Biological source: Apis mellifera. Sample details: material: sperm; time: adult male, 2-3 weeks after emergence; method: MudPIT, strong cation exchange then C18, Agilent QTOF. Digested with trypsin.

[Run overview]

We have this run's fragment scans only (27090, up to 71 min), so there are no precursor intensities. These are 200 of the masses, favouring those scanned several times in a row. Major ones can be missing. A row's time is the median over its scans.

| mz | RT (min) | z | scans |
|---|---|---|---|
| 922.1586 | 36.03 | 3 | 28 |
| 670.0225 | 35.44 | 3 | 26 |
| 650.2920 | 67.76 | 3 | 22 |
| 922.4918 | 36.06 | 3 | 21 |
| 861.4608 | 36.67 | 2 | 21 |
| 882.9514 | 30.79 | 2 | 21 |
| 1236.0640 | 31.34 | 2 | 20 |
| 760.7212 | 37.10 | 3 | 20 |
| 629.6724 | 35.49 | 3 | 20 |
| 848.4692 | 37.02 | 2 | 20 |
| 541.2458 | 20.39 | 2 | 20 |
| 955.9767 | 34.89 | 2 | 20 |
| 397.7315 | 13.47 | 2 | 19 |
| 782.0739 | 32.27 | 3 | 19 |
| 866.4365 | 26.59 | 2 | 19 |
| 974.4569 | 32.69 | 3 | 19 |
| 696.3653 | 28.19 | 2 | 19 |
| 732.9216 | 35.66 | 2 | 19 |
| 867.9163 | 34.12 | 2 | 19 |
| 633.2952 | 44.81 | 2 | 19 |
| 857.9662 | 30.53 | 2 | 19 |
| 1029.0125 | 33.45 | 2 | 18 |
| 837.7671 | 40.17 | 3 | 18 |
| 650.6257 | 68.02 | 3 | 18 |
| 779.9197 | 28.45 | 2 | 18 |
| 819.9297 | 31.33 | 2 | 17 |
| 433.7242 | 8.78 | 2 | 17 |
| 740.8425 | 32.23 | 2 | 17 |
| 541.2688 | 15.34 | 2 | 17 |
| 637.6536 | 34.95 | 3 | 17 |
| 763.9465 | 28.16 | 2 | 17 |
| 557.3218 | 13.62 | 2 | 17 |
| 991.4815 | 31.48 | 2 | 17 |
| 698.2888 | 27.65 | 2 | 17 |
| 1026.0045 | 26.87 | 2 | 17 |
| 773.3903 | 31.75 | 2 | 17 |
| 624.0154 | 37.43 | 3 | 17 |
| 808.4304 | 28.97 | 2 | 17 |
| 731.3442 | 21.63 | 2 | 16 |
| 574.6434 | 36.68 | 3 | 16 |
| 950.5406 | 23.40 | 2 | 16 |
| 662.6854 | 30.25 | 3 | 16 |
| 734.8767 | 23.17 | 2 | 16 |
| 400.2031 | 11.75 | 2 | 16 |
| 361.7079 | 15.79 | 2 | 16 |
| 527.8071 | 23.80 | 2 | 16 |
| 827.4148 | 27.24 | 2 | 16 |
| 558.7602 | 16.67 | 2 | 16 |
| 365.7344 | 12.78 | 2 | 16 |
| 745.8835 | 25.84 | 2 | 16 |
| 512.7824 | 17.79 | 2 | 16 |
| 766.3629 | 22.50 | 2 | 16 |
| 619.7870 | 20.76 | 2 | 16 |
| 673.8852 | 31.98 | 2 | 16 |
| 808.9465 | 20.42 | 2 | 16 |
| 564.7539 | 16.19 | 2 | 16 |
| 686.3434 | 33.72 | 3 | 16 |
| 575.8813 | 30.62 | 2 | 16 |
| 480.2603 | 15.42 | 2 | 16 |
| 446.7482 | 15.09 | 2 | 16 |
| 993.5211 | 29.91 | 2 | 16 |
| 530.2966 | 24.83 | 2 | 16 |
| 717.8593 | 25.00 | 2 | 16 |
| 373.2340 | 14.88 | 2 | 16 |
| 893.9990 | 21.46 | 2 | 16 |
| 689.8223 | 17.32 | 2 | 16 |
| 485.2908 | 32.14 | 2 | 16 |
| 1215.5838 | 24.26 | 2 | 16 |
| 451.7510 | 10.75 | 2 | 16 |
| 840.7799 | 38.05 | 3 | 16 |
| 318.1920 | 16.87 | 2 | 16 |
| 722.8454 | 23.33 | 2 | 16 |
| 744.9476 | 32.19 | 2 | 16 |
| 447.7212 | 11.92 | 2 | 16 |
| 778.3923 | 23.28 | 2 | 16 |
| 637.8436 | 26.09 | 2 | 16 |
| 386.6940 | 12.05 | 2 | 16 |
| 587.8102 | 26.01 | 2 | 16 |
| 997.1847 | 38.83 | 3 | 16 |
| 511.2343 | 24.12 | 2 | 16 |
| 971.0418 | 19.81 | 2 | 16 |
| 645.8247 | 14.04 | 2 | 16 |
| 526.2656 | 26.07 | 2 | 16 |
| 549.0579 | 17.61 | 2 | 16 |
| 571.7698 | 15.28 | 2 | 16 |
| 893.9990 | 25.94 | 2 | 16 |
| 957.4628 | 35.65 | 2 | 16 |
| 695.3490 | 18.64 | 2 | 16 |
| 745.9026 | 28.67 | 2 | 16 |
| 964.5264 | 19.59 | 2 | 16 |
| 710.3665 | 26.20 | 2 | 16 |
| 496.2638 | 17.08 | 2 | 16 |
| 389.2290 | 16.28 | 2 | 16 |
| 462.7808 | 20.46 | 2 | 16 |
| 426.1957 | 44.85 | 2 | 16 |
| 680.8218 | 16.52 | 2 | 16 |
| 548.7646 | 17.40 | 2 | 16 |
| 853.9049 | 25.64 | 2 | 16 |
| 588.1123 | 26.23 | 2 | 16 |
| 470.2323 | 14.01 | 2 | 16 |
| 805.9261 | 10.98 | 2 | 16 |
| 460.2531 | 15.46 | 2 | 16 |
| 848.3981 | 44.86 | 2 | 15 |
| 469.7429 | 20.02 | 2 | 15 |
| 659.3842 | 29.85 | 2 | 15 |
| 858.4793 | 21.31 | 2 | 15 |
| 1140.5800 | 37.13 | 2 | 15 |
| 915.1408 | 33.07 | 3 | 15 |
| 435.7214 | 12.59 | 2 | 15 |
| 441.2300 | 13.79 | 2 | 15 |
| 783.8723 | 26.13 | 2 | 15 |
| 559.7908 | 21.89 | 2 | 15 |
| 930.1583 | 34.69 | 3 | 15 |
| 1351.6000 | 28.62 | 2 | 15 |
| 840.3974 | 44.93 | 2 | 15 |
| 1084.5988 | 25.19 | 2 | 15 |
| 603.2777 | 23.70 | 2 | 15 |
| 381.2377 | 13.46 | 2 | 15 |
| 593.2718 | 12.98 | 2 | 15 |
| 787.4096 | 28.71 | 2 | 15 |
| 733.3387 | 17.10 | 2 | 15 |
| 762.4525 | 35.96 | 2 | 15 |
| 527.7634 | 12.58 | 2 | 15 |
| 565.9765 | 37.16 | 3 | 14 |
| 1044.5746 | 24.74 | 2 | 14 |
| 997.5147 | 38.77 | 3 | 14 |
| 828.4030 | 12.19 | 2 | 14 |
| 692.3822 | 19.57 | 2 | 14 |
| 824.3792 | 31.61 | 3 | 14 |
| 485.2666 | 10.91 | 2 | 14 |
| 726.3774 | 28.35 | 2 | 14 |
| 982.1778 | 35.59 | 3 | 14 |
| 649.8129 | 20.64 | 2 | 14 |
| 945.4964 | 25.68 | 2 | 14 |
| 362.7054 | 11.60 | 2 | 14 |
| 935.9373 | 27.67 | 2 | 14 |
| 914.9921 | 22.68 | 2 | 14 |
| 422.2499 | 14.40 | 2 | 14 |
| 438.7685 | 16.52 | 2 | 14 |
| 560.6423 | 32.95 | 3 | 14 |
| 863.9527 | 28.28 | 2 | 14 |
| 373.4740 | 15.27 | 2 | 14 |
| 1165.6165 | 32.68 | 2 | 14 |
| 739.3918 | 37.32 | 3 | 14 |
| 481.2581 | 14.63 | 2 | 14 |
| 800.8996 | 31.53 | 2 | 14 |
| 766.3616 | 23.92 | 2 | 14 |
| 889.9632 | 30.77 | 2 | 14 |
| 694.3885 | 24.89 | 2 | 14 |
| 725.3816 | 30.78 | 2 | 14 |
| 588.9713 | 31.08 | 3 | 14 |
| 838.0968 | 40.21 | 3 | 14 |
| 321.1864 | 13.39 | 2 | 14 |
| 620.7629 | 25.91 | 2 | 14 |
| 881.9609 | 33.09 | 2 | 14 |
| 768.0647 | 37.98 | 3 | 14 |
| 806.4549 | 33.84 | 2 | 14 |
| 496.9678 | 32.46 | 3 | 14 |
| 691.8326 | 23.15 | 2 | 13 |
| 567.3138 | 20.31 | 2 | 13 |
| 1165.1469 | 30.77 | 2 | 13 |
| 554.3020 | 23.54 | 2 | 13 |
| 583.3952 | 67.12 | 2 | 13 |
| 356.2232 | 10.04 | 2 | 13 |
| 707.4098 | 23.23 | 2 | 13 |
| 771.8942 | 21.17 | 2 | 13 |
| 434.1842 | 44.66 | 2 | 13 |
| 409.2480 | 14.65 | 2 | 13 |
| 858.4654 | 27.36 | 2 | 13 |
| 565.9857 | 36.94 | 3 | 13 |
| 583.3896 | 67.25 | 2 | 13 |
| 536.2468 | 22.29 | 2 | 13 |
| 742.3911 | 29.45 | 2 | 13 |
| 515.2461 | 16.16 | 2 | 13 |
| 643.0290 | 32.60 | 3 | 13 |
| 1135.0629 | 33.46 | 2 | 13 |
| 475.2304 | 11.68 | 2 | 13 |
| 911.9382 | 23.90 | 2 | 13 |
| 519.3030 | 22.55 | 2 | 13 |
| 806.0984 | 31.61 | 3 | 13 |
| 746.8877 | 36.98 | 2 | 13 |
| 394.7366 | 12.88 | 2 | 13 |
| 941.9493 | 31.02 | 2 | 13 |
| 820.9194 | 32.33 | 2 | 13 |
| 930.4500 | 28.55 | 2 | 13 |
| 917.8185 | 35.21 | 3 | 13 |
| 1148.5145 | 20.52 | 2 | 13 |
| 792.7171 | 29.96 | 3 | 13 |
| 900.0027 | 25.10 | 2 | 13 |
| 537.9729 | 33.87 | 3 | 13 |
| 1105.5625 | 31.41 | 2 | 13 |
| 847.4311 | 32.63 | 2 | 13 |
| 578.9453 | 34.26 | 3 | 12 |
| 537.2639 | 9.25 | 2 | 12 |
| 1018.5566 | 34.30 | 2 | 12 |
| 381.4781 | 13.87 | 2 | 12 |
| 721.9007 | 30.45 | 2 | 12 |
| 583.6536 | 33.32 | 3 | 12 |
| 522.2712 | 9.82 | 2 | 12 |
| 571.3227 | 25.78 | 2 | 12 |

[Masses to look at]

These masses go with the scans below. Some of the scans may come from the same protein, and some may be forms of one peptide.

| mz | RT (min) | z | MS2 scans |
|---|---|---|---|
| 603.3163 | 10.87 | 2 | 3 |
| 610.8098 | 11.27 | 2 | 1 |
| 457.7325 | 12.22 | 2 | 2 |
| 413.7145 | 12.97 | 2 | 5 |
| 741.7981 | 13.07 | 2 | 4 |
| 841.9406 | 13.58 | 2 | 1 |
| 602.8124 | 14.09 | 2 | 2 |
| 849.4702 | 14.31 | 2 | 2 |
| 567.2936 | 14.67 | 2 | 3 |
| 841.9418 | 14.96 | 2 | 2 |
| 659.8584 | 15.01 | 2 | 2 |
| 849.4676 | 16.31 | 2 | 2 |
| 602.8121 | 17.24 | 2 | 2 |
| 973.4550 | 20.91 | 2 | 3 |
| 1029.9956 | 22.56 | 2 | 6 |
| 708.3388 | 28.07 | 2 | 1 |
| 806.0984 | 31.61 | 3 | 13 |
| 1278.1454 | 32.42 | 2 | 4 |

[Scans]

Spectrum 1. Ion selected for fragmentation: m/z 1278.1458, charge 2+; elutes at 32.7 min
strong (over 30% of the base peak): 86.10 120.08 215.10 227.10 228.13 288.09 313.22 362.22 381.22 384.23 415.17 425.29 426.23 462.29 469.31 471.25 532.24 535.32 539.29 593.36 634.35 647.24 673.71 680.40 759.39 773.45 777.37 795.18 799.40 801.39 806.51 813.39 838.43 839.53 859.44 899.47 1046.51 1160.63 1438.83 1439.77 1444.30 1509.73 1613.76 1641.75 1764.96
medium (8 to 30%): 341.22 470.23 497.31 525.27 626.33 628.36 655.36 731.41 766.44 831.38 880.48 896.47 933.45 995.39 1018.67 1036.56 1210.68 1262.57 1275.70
Interpreted peaks:
  525.27 y5
  626.33 y6
  838.43 y8
  1160.63 y12
  1275.70 y13
  1509.73 y15
  497.31 b5
  1046.51 b10
  593.36 b6-NH3
  680.40 b7-NH3
  766.44 b8-H2O
  469.31 a5
  86.10 imm L/I
Proposed sequence: GVIINLSSMMAYDPPAGLVTYGASK
Estimated confidence: fairly high

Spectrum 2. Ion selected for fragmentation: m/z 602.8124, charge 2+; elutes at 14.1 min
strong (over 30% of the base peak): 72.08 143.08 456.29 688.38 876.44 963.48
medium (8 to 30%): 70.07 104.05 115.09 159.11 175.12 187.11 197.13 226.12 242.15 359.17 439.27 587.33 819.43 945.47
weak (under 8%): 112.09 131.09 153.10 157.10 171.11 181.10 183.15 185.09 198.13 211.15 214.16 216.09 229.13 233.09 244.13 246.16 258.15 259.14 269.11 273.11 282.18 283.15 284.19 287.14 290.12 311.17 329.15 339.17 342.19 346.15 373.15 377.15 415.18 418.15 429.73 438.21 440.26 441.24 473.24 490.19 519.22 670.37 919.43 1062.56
Interpreted peaks:
  175.12 y1
  246.16 y2
  456.29 y4
  587.33 y5
  688.38 y6
  819.43 y7
  876.44 y8
  963.48 y9
  1062.56 y10
  143.08 b2
  242.15 b3
  229.13 y2-NH3
  439.27 y4-NH3
  670.37 y6-H2O
  429.73 y8-H2O++
  945.47 y9-H2O
  473.24 y9-H2O++
  311.17 b4-H2O
  115.09 a2
  214.16 a3
  159.11 int. VS-CO
  171.11 int. AV
  183.15 int. PL-CO
  187.11 int. VS
  211.15 int. PL
  226.12 int. VSG-H2O
  233.09 int. MT
  244.13 int. VSG
  258.15 int. AVS
  282.18 int. PLA
  290.12 int. GMT
  342.19 int. MPL
  377.15 int. SGMT
  70.07 imm P
  72.08 imm V
  104.05 imm M
Proposed sequence: AAVSGMTMPLAR
Estimated confidence: high

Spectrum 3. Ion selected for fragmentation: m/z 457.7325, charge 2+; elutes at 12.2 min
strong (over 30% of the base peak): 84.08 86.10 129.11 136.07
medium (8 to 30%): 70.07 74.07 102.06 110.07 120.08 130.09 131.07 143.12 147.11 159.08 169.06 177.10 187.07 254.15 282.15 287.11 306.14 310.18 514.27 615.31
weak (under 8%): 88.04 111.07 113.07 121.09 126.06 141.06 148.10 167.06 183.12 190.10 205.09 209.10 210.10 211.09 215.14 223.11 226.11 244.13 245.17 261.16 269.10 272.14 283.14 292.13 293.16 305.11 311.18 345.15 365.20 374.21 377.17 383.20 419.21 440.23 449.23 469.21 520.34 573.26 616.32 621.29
Interpreted peaks:
  147.11 y1
  310.18 y2
  514.27 y4
  615.31 y5
  187.07 b2
  169.06 b2-H2O
  282.15 b3-H2O
  102.06 a1
  159.08 a2
  215.14 int. IT
  306.14 int. TGF
  469.21 int. TGFY
  84.08 imm K-NH3
  86.10 imm L/I
  120.08 imm F
  136.07 imm Y
  311.18 y2 isotope
  616.32 y5 isotope
Proposed sequence: EGITGFYK
Estimated confidence: high

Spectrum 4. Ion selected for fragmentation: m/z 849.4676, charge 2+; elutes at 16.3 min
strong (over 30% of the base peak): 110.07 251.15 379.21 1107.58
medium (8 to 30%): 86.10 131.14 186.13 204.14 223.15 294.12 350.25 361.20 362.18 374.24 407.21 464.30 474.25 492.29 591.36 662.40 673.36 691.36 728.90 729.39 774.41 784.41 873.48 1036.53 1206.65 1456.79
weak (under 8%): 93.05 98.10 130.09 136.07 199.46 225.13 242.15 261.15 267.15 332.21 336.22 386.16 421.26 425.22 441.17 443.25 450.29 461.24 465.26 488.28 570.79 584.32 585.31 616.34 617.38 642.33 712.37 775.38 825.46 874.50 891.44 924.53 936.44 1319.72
Interpreted peaks:
  204.14 y2
  374.24 y4
  488.28 y5
  616.34 y7
  673.36 y8
  774.41 y9
  873.48 y10
  1036.53 y11
  1107.58 y12
  1206.65 y13
  1319.72 y14
  1456.79 y15
  728.90 y15++
  242.15 b2
  379.21 b3
  492.29 b4
  591.36 b5
  662.40 b6
  825.46 b7
  924.53 b8
  691.36 b14++
  130.09 y1-NH3
  186.13 y2-H2O
  784.41 y16-NH3++
  361.20 b3-H2O
  362.18 b3-NH3
  464.30 a4
  223.15 int. HI-CO
  251.15 int. HI
  421.26 int. HIVA
  86.10 imm L/I
  110.07 imm H
  136.07 imm Y
  729.39 y15++ isotope
Proposed sequence: IQHIVAYVTGGANGIGK
Estimated confidence: high

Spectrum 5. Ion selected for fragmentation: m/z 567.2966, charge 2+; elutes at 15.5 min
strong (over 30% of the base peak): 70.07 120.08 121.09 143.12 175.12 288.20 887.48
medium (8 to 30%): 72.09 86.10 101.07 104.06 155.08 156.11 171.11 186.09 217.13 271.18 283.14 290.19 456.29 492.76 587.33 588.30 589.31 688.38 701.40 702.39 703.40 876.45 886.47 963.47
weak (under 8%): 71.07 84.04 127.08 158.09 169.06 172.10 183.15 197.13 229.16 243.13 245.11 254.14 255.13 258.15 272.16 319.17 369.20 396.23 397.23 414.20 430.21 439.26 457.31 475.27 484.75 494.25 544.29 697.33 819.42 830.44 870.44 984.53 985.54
Compared with scan 2, this peptide measures about 71.03 Da lighter. Shared peaks include scan 2's y1, y4, y5, y6, y7, y8 and y9.
Interpreted peaks:
  175.12 y1
  456.29 y4
  587.33 y5
  688.38 y6
  819.42 y7
  876.45 y8
  963.47 y9
  171.11 b2
  258.15 b3
  158.09 y1-NH3
  439.26 y4-NH3
  430.21 y8-NH3++
  143.12 a2
  70.07 imm P
  86.10 imm L/I
  71.07 imm P isotope
Proposed sequence: AVSGMTMPLAR
Estimated confidence: high

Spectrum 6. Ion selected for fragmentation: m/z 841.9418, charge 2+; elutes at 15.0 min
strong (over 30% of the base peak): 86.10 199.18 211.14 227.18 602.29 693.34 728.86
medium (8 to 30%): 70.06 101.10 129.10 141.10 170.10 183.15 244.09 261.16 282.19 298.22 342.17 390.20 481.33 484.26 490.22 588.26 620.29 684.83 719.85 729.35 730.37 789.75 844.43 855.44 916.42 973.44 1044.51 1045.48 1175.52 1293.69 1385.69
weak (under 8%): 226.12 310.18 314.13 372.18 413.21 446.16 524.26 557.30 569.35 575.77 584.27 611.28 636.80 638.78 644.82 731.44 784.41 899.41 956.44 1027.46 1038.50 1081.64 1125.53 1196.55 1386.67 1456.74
Interpreted peaks:
  261.16 y2
  390.20 y3
  602.29 y5
  730.37 y6
  844.43 y7
  973.44 y8
  1044.51 y9
  1175.52 y10
  588.26 y10++
  644.82 y11++
  1385.69 y12
  693.34 y12++
  1456.74 y13
  728.86 y13++
  227.18 b2
  298.22 b3
  1081.64 b10
  1293.69 b12
  129.10 y1-H2O
  372.18 y3-H2O
  584.27 y5-H2O
  956.44 y8-NH3
  1027.46 y9-NH3
  684.83 y12-NH3++
  719.85 y13-H2O++
  199.18 a2
  183.15 int. PL-CO
  211.14 int. PL
  282.19 int. LAP
  70.06 imm P
  86.10 imm L/I
  1386.67 y12 isotope
Proposed sequence: LLAPLMAENKPDENK
Estimated confidence: high

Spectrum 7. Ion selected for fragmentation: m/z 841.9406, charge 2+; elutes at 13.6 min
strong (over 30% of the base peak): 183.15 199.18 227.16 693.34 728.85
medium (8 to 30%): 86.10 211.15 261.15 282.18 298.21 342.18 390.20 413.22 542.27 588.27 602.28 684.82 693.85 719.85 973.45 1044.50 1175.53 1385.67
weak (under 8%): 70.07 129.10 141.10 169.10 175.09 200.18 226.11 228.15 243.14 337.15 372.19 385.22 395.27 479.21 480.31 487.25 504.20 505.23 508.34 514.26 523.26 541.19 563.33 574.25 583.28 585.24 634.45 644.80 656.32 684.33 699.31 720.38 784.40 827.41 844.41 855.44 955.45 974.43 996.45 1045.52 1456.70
Same precursor as scan 6. Recurring here: scan 6's y7, y8, y9, y10, y10++, y12, y12++ and y13++.
Interpreted peaks:
  261.15 y2
  390.20 y3
  505.23 y4
  602.28 y5
  844.41 y7
  973.45 y8
  1044.50 y9
  1175.53 y10
  588.27 y10++
  644.80 y11++
  1385.67 y12
  693.34 y12++
  1456.70 y13
  728.85 y13++
  298.21 b3
  395.27 b4
  508.34 b5
  129.10 y1-H2O
  243.14 y2-H2O
  372.19 y3-H2O
  585.24 y5-NH3
  955.45 y8-H2O
  684.33 y12-H2O++
  684.82 y12-NH3++
  719.85 y13-H2O++
  199.18 a2
  141.10 int. AP-CO
  169.10 int. AP
  183.15 int. PL-CO
  211.15 int. PL
  282.18 int. LAP
  342.18 int. PLM
  413.22 int. APLM
  542.27 int. PLMAE
  70.07 imm P
  86.10 imm L/I
Proposed sequence: LLAPLMAENKPDENK
Estimated confidence: high

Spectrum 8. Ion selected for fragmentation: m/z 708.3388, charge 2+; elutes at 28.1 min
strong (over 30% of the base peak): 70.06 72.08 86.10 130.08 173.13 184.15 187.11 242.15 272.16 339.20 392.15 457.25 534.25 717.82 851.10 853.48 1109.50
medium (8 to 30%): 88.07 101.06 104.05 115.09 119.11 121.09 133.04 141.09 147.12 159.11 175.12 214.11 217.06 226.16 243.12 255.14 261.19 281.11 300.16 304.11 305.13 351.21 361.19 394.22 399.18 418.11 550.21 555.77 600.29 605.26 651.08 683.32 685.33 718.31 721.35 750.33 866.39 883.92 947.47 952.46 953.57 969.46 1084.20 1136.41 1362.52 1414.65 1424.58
Interpreted peaks: no assignments
Proposed sequence: not identified

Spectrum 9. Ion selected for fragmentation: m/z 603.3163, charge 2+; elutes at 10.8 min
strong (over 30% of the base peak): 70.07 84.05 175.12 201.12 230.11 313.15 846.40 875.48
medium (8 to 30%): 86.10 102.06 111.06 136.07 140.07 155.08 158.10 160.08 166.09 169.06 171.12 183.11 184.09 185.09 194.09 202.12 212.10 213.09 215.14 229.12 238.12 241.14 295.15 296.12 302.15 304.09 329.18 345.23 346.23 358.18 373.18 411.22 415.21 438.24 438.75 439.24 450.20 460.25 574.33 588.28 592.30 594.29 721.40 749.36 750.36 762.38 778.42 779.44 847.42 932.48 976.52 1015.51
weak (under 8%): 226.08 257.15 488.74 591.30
Interpreted peaks:
  175.12 y1
  574.33 y5
  721.40 y6
  778.42 y7
  875.48 y8
  438.24 y8++
  976.52 y9
  230.11 b2
  158.10 y1-NH3
  212.10 b2-H2O
  213.09 b2-NH3
  202.12 a2
  302.15 int. PGF
  329.18 int. NTL
  373.18 int. PGFA
  588.28 int. PGFANT
  70.07 imm P
  84.05 imm Q-NH3
  86.10 imm L/I
Proposed sequence: QTTPGFANTLR
Estimated confidence: high

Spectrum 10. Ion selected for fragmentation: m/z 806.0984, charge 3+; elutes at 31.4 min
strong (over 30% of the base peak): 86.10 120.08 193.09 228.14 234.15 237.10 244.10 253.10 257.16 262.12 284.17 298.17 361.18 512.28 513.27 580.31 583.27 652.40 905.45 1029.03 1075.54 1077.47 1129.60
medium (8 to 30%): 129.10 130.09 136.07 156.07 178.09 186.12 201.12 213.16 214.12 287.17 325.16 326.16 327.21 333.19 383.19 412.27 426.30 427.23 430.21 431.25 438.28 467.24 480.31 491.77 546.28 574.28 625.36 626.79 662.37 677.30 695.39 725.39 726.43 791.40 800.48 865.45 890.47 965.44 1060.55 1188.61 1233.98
Interpreted peaks:
  284.17 y2
  512.28 y4
  625.36 y5
  726.43 y6
  1075.54 y9
  1188.61 y10
  865.45 y16++
  262.12 b3
  361.18 b4
  574.28 b6
  800.48 b8
  1129.60 b12
  129.10 y1-H2O
  244.10 b3-H2O
  333.19 a4
  214.12 int. GGV
  228.14 int. AGV
  86.10 imm L/I
  120.08 imm F
  136.07 imm Y
Proposed sequence: FGGVNVLINSAGVIGYETIIDHK
Estimated confidence: high

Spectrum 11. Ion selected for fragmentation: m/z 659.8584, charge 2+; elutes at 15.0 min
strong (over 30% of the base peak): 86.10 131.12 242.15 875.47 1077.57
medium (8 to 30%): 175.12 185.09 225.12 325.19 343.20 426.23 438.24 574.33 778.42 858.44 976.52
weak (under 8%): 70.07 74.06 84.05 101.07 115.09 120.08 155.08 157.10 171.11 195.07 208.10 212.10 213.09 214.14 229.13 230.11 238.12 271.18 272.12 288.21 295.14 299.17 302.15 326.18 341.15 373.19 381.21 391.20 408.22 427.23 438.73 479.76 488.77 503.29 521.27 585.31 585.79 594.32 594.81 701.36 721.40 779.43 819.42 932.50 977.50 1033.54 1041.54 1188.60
Against scan 9, this peptide measures about 113.08 Da heavier. The peaks in common include that scan's y1, y5, y6, y7, y8, y8++ and y9. Moved by the same mass: scan 9's b2 to 343.20 (b3 here).
Interpreted peaks:
  175.12 y1
  288.21 y2
  503.29 y4
  574.33 y5
  721.40 y6
  778.42 y7
  875.47 y8
  438.24 y8++
  976.52 y9
  488.77 y9++
  1077.57 y10
  242.15 b2
  343.20 b3
  271.18 y2-NH3
  858.44 y8-NH3
  479.76 y9-H2O++
  1188.60 y11-NH3
  594.32 y11-H2O++
  594.81 y11-NH3++
  225.12 b2-NH3
  325.19 b3-H2O
  326.18 b3-NH3
  426.23 b4-H2O
  427.23 b4-NH3
  155.08 int. PG
  212.10 int. QT-H2O
  230.11 int. QT
  302.15 int. PGF
  373.19 int. PGFA
  70.07 imm P
  74.06 imm T
  84.05 imm Q-NH3
  86.10 imm L/I
  101.07 imm Q
  120.08 imm F
  779.43 y7 isotope
  977.50 y9 isotope
Proposed sequence: IQTTPGFANTLR
Estimated confidence: high

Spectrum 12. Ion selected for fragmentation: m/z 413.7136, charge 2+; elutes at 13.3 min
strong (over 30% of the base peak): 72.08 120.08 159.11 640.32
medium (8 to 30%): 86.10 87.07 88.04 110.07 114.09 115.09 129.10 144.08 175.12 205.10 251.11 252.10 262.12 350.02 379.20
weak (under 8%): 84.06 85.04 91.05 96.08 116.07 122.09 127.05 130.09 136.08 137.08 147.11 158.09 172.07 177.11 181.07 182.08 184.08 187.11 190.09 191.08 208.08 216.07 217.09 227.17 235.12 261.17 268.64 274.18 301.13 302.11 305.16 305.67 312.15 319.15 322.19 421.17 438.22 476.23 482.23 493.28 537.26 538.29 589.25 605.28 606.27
Interpreted peaks:
  175.12 y1
  322.19 y2
  379.20 y3
  640.32 y5
  187.11 b2
  158.09 y1-NH3
  305.16 y2-NH3
  476.23 y4-NH3
  312.15 y5-NH3++
  159.11 a2
  172.07 int. NG
  177.11 int. GF-CO
  205.10 int. GF
  262.12 int. FN
  72.08 imm V
  120.08 imm F
Proposed sequence: SVFNGFR
Estimated confidence: high

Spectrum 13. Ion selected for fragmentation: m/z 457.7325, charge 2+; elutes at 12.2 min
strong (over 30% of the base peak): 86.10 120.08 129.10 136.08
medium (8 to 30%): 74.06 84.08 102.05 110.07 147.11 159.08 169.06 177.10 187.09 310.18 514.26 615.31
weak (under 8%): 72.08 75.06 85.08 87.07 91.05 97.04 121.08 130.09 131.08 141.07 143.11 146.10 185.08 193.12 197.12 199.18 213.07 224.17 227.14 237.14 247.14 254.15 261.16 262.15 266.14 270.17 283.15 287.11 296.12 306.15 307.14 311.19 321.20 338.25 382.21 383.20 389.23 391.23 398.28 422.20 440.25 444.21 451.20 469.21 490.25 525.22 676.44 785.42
The same precursor as scan 3 and at about the same time. Shared peaks include that scan's y1, y2, y4 and y5.
Interpreted peaks:
  147.11 y1
  310.18 y2
  514.26 y4
  615.31 y5
  785.42 y7
  129.10 y1-H2O
  130.09 y1-NH3
  169.06 b2-H2O
  102.05 a1
  159.08 a2
  306.15 int. TGF
  469.21 int. TGFY
  74.06 imm T
  86.10 imm L/I
  120.08 imm F
  136.08 imm Y
Proposed sequence: EGITGFYK
Estimated confidence: high

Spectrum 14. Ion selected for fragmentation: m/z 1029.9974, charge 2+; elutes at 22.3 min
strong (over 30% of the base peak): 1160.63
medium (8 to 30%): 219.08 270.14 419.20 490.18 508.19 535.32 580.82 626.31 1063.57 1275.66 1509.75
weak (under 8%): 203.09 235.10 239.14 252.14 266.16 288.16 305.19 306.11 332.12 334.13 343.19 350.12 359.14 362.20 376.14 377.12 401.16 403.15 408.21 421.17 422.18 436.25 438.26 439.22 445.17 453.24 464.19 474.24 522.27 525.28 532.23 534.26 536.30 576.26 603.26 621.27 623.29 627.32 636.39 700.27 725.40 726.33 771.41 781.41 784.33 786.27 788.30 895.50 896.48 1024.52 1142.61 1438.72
Compared with scan 1, this peptide measures about 496.30 Da lighter. The peaks in common include that scan's y5, y12 and y15.
Interpreted peaks:
  305.19 y3
  362.20 y4
  525.28 y5
  626.31 y6
  725.40 y7
  895.50 y9
  1063.57 y11
  1160.63 y12
  580.82 y12++
  1275.66 y13
  1438.72 y14
  1509.75 y15
  288.16 b3
  419.20 b4
  621.27 b6
  784.33 b7
  1142.61 y12-H2O
  270.14 b3-H2O
  532.23 b5-H2O
  603.26 b6-H2O
  203.09 int. MA
  219.08 int. SM
  306.11 int. SSM
  334.13 int. MMA
  350.12 int. SMM
  535.32 int. PPAGLV
  627.32 y6 isotope
Proposed sequence: LSSMMAYDPPAGLVTYGASK
Estimated confidence: high

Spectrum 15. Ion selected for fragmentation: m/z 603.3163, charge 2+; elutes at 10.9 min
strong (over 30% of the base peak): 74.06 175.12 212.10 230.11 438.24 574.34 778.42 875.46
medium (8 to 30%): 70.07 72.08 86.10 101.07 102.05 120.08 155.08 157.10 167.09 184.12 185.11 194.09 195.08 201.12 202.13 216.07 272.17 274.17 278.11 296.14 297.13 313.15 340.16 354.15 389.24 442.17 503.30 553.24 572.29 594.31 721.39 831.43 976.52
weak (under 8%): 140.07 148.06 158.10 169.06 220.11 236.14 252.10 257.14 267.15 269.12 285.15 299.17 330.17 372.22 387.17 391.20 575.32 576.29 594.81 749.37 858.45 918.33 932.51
Same precursor as scan 9 and at about the same time. The peaks in common include scan 9's b2, y1, y5, y6, y7, y8, y8++ and y9.
Interpreted peaks:
  175.12 y1
  389.24 y3
  503.30 y4
  574.34 y5
  721.39 y6
  778.42 y7
  875.46 y8
  438.24 y8++
  976.52 y9
  230.11 b2
  158.10 y1-NH3
  372.22 y3-NH3
  858.45 y8-NH3
  212.10 b2-H2O
  313.15 b3-H2O
  101.07 a1
  202.13 a2
  594.31 precursor-H2O++
  594.81 precursor-NH3++
  155.08 int. PG
  70.07 imm P
  74.06 imm T
  120.08 imm F
Proposed sequence: QTTPGFANTLR
Estimated confidence: high

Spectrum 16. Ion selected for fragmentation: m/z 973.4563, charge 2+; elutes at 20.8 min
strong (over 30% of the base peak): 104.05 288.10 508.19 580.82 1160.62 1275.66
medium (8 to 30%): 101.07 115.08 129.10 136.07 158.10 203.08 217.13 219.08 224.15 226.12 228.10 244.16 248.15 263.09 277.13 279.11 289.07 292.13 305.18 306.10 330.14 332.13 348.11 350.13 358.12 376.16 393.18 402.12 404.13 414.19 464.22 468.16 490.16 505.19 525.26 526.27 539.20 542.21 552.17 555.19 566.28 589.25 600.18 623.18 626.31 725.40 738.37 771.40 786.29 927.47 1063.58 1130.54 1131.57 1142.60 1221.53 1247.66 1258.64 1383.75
Against scan 14, this peptide measures about 113.08 Da lighter. The peaks in common include that scan's y3, y6, y7, y11, y12, y12++ and y13. Moved by the same mass: scan 14's b6 to 508.19 (b5 here).
Interpreted peaks:
  305.18 y3
  525.26 y5
  626.31 y6
  725.40 y7
  1063.58 y11
  1160.62 y12
  580.82 y12++
  1275.66 y13
  508.19 b5
  786.29 b7
  1221.53 b12
  1142.60 y12-H2O
  1258.64 y13-NH3
  288.10 b3-H2O
  203.08 int. MA
  219.08 int. SM
  226.12 int. PAG
  263.09 int. MM
  292.13 int. YGA
  350.13 int. AYD
  393.18 int. TYGA
  104.05 imm M
Proposed sequence: SSMMAYDPPAGLVTYGASK
Estimated confidence: fairly high

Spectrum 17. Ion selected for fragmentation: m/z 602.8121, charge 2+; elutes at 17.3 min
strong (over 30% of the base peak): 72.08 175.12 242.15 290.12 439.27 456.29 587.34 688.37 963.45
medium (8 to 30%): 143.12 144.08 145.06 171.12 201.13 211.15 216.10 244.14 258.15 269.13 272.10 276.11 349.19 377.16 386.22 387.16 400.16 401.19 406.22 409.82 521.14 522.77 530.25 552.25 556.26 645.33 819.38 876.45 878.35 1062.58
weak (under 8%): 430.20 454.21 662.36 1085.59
The same precursor as scan 2, but 3 min later. The peaks in common include scan 2's b3, y1, y4, y5, y6, y8 and y10.
Interpreted peaks:
  175.12 y1
  456.29 y4
  587.34 y5
  688.37 y6
  876.45 y8
  963.45 y9
  1062.58 y10
  242.15 b3
  439.27 y4-NH3
  401.19 y7-H2O++
  430.20 y8-NH3++
  522.77 y10-H2O++
  211.15 int. PL
  258.15 int. AVS
  272.10 int. GMT-H2O
  290.12 int. GMT
  72.08 imm V
Proposed sequence: AAVSGMTMPLAR
Estimated confidence: high

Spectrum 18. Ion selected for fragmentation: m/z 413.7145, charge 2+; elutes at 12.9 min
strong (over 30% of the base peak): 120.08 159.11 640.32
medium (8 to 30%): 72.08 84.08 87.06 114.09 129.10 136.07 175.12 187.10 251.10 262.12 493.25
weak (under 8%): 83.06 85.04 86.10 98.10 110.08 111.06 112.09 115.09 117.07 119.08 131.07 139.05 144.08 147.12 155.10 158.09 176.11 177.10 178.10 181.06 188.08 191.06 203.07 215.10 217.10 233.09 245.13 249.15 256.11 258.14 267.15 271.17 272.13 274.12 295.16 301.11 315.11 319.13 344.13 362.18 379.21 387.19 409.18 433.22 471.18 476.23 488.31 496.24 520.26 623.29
The same precursor as scan 12 and at about the same time. Recurring here: that scan's b2, y1, y3 and y5.
Interpreted peaks:
  175.12 y1
  379.21 y3
  493.25 y4
  640.32 y5
  187.10 b2
  158.09 y1-NH3
  362.18 y3-NH3
  476.23 y4-NH3
  623.29 y5-NH3
  159.11 a2
  262.12 int. FN
  319.13 int. FNG
  72.08 imm V
  87.06 imm N
  112.09 imm R-NH3
  120.08 imm F
Proposed sequence: SVFNGFR
Estimated confidence: high

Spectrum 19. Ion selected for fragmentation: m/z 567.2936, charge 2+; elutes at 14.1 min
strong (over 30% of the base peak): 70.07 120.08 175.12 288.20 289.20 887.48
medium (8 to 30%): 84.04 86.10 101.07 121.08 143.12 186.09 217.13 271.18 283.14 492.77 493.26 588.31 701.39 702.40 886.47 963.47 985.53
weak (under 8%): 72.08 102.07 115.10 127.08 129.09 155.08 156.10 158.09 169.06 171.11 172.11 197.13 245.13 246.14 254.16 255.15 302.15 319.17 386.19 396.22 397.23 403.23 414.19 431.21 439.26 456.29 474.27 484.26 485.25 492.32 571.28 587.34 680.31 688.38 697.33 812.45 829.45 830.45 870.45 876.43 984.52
The same precursor as scan 5. The peaks in common include that scan's b2, y1, y4, y5, y6, y8 and y9.
Interpreted peaks:
  175.12 y1
  456.29 y4
  587.34 y5
  688.38 y6
  876.43 y8
  963.47 y9
  171.11 b2
  158.09 y1-NH3
  439.26 y4-NH3
  143.12 a2
  70.07 imm P
  72.08 imm V
  86.10 imm L/I
Proposed sequence: AVSGMTMPLAR
Estimated confidence: fairly high

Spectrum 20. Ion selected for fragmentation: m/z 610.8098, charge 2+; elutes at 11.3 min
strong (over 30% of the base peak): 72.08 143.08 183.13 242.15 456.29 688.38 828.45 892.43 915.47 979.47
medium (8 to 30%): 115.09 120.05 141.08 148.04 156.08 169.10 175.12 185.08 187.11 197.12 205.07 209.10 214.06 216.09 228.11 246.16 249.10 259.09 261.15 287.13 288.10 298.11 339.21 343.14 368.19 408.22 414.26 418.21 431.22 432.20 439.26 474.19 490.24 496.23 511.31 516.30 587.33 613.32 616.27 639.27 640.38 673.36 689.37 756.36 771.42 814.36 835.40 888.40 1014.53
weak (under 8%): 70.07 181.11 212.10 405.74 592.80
Against scan 2, this peptide measures about 15.99 Da heavier. The peaks in common include scan 2's b2, b3, y1, y2, y4, y5 and y6. Shifted by that mass: that scan's y8 to 892.43, y9 to 979.47.
Interpreted peaks:
  175.12 y1
  246.16 y2
  456.29 y4
  587.33 y5
  688.38 y6
  835.40 y7
  418.21 y7++
  892.43 y8
  979.47 y9
  490.24 y9++
  143.08 b2
  242.15 b3
  439.26 y4-NH3
  771.42 y7-CH4SO
  828.45 y8-CH4SO
  915.47 y9-CH4SO
  1014.53 y10-CH4SO
  368.19 b5-H2O
  616.27 b7-H2O
  115.09 a2
  169.10 int. VS-H2O
  187.11 int. VS
  70.07 imm P
  72.08 imm V
Proposed sequence: AAVSGM(ox)TMPLAR
Estimated confidence: high

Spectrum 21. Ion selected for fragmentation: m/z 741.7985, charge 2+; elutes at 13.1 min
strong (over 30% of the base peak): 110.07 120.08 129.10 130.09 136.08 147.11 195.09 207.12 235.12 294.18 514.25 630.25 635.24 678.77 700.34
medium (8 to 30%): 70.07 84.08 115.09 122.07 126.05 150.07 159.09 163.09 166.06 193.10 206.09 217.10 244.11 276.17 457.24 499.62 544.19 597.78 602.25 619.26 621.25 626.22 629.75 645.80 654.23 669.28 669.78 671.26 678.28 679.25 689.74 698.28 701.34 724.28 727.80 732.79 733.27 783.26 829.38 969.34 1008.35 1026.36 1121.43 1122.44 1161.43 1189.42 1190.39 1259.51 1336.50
Interpreted peaks: no assignments
Proposed sequence: unidentified

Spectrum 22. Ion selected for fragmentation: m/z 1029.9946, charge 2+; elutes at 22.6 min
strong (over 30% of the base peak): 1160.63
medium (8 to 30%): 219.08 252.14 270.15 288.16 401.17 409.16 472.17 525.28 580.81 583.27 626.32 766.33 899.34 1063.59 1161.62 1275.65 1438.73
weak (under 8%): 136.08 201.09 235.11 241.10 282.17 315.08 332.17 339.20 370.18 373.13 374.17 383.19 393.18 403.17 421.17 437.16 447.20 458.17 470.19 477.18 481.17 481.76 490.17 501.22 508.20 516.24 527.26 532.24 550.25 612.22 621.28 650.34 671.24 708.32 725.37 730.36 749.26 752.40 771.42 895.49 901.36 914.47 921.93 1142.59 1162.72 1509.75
Same precursor as scan 14 and at about the same time. Shared peaks include that scan's y6, y9, y11, y12, y12++, y13, y14 and y15.
Interpreted peaks:
  525.28 y5
  626.32 y6
  725.37 y7
  895.49 y9
  1063.59 y11
  1160.63 y12
  580.81 y12++
  1275.65 y13
  1438.73 y14
  1509.75 y15
  288.16 b3
  550.25 b5
  621.28 b6
  899.34 b8
  1142.59 y12-H2O
  270.15 b3-H2O
  401.17 b4-H2O
  532.24 b5-H2O
  766.33 b7-H2O
  219.08 int. SM
  235.11 int. AY
  393.18 int. TYGA
  437.16 int. SSMM
  481.17 int. MAYD
  136.08 imm Y
  1161.62 y12 isotope
Proposed sequence: LSSMMAYDPPAGLVTYGASK
Estimated confidence: high

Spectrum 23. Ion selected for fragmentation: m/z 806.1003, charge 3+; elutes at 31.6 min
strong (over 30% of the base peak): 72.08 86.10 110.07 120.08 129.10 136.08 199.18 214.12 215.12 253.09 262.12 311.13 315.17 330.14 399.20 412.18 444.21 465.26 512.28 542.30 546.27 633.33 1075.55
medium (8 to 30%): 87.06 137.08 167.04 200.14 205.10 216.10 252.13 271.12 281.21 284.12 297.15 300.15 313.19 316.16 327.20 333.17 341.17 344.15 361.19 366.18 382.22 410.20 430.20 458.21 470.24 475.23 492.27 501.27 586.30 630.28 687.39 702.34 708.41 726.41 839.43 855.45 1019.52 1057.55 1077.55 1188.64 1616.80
The same precursor as scan 10 and at about the same time. Shared peaks include that scan's b3, y4, y6 and y9.
Interpreted peaks:
  399.20 y3
  512.28 y4
  313.19 y5++
  726.41 y6
  855.45 y7
  1075.55 y9
  1188.64 y10
  708.41 y13++
  1616.80 y15
  205.10 b2
  262.12 b3
  361.19 b4
  475.23 b5
  687.39 b7
  501.27 y8-NH3++
  1057.55 y9-H2O
  586.30 y10-NH3++
  1019.52 y19-H2O++
  458.21 b5-NH3
  214.12 int. VN
  216.10 int. SAG
  315.17 int. INS
  366.18 int. IDH
  72.08 imm V
  86.10 imm L/I
  120.08 imm F
  136.08 imm Y
Proposed sequence: FGGVNVLINSAGVIGYETIIDHK
Estimated confidence: high

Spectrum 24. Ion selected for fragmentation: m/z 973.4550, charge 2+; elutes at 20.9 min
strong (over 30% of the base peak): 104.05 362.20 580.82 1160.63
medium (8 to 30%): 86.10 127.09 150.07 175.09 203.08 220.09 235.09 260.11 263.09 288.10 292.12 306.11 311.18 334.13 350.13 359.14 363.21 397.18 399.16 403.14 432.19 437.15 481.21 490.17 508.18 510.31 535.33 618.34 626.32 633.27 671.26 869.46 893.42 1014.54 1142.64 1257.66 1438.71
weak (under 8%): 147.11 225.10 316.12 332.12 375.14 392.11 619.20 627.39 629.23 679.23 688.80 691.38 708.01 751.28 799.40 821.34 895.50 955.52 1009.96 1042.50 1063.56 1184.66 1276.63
The same precursor as scan 16 and at about the same time. Shared peaks include that scan's b5, y6, y11, y12 and y12++.
Interpreted peaks:
  147.11 y1
  362.20 y4
  626.32 y6
  895.50 y9
  1063.56 y11
  1160.63 y12
  580.82 y12++
  1438.71 y14
  306.11 b3
  437.15 b4
  508.18 b5
  671.26 b6
  1142.64 y12-H2O
  1257.66 y13-H2O
  288.10 b3-H2O
  490.17 b5-H2O
  175.09 int. MA-CO
  203.08 int. MA
  235.09 int. MM-CO
  263.09 int. MM
  334.13 int. MMA
  350.13 int. AYD
  535.33 int. PPAGLV
  104.05 imm M
Proposed sequence: SSMMAYDPPAGLVTYGASK
Estimated confidence: high

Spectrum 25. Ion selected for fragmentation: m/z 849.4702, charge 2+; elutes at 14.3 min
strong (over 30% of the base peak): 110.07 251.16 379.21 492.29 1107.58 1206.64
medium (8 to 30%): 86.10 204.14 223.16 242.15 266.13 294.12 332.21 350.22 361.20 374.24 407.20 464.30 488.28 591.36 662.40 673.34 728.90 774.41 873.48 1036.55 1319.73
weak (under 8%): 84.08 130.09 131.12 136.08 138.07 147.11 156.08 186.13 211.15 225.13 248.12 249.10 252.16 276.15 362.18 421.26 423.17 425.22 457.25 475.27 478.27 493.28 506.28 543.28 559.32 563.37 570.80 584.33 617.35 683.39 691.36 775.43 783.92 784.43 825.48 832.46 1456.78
The same precursor as scan 4, but 2 min earlier. The peaks in common include that scan's y9, y10, y11, y12, y13, y14, y15 and y15++.
Interpreted peaks:
  147.11 y1
  204.14 y2
  374.24 y4
  488.28 y5
  559.32 y6
  774.41 y9
  873.48 y10
  1036.55 y11
  1107.58 y12
  1206.64 y13
  1319.73 y14
  1456.78 y15
  728.90 y15++
  242.15 b2
  379.21 b3
  492.29 b4
  591.36 b5
  662.40 b6
  825.48 b7
  691.36 b14++
  130.09 y1-NH3
  186.13 y2-H2O
  783.92 y16-H2O++
  784.43 y16-NH3++
  225.13 b2-NH3
  361.20 b3-H2O
  362.18 b3-NH3
  475.27 b4-NH3
  464.30 a4
  563.37 a5
  266.13 int. QH
  350.22 int. HIV
  421.26 int. HIVA
  478.27 int. QHIV
  84.08 imm K-NH3
  86.10 imm L/I
  110.07 imm H
  136.08 imm Y
Proposed sequence: IQHIVAYVTGGANGIGK
Estimated confidence: high

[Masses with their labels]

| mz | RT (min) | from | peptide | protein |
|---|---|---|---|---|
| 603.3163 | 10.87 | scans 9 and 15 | QTTPGFANTLR | PiC |
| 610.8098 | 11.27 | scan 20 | AAVSGM(ox)TMPLAR | 3-hydroxyacyl-CoA dehydrogenase type-2 (A0A7M7SSB1) |
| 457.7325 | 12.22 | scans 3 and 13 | EGITGFYK | PiC |
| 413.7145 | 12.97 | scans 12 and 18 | SVFNGFR | PiC |
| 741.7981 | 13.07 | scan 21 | unlabelled | - |
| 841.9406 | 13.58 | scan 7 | LLAPLMAENKPDENK | 3-hydroxyacyl-CoA dehydrogenase type-2 (A0A7M7SSB1) |
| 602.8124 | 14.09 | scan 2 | AAVSGMTMPLAR | 3-hydroxyacyl-CoA dehydrogenase type-2 (A0A7M7SSB1) |
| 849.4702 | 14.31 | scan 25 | IQHIVAYVTGGANGIGK | 3-hydroxyacyl-CoA dehydrogenase type-2 (A0A7M7SSB1) |
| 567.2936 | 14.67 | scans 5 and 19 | AVSGMTMPLAR | 3-hydroxyacyl-CoA dehydrogenase type-2 (A0A7M7SSB1) |
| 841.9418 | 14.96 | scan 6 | LLAPLMAENKPDENK | 3-hydroxyacyl-CoA dehydrogenase type-2 (A0A7M7SSB1) |
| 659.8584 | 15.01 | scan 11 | IQTTPGFANTLR | PiC |
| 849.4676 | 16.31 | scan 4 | IQHIVAYVTGGANGIGK | 3-hydroxyacyl-CoA dehydrogenase type-2 (A0A7M7SSB1) |
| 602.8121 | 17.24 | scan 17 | AAVSGMTMPLAR | 3-hydroxyacyl-CoA dehydrogenase type-2 (A0A7M7SSB1) |
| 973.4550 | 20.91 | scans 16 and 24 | SSMMAYDPPAGLVTYGASK | 3-hydroxyacyl-CoA dehydrogenase type-2 (A0A7M7SSB1) |
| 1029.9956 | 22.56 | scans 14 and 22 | LSSMMAYDPPAGLVTYGASK | 3-hydroxyacyl-CoA dehydrogenase type-2 (A0A7M7SSB1) |
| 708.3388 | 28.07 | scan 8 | unlabelled | - |
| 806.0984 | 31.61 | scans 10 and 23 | FGGVNVLINSAGVIGYETIIDHK | 3-hydroxyacyl-CoA dehydrogenase type-2 (A0A7M7SSB1) |
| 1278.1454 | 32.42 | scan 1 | GVIINLSSMMAYDPPAGLVTYGASK | 3-hydroxyacyl-CoA dehydrogenase type-2 (A0A7M7SSB1) |

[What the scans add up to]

- Scans 1, 2, 4, 5, 6, 7, 10, 14, 16, 17, 19, 20, 22, 23, 24 and 25: 8 peptides of 3-hydroxyacyl-CoA dehydrogenase type-2 (LOC726590, A0A7M7SSB1). These scans cover residues 3-19, 76-98, 125-139 and 142-178 of its 265 residues.
- Scans 3, 9, 11, 12, 13, 15 and 18: 4 peptides of Phosphate carrier protein, mitochondrial (PiC, A0A7M7R8K0). These scans cover residues 95-101, 183-194 and 204-211 of its 354 residues.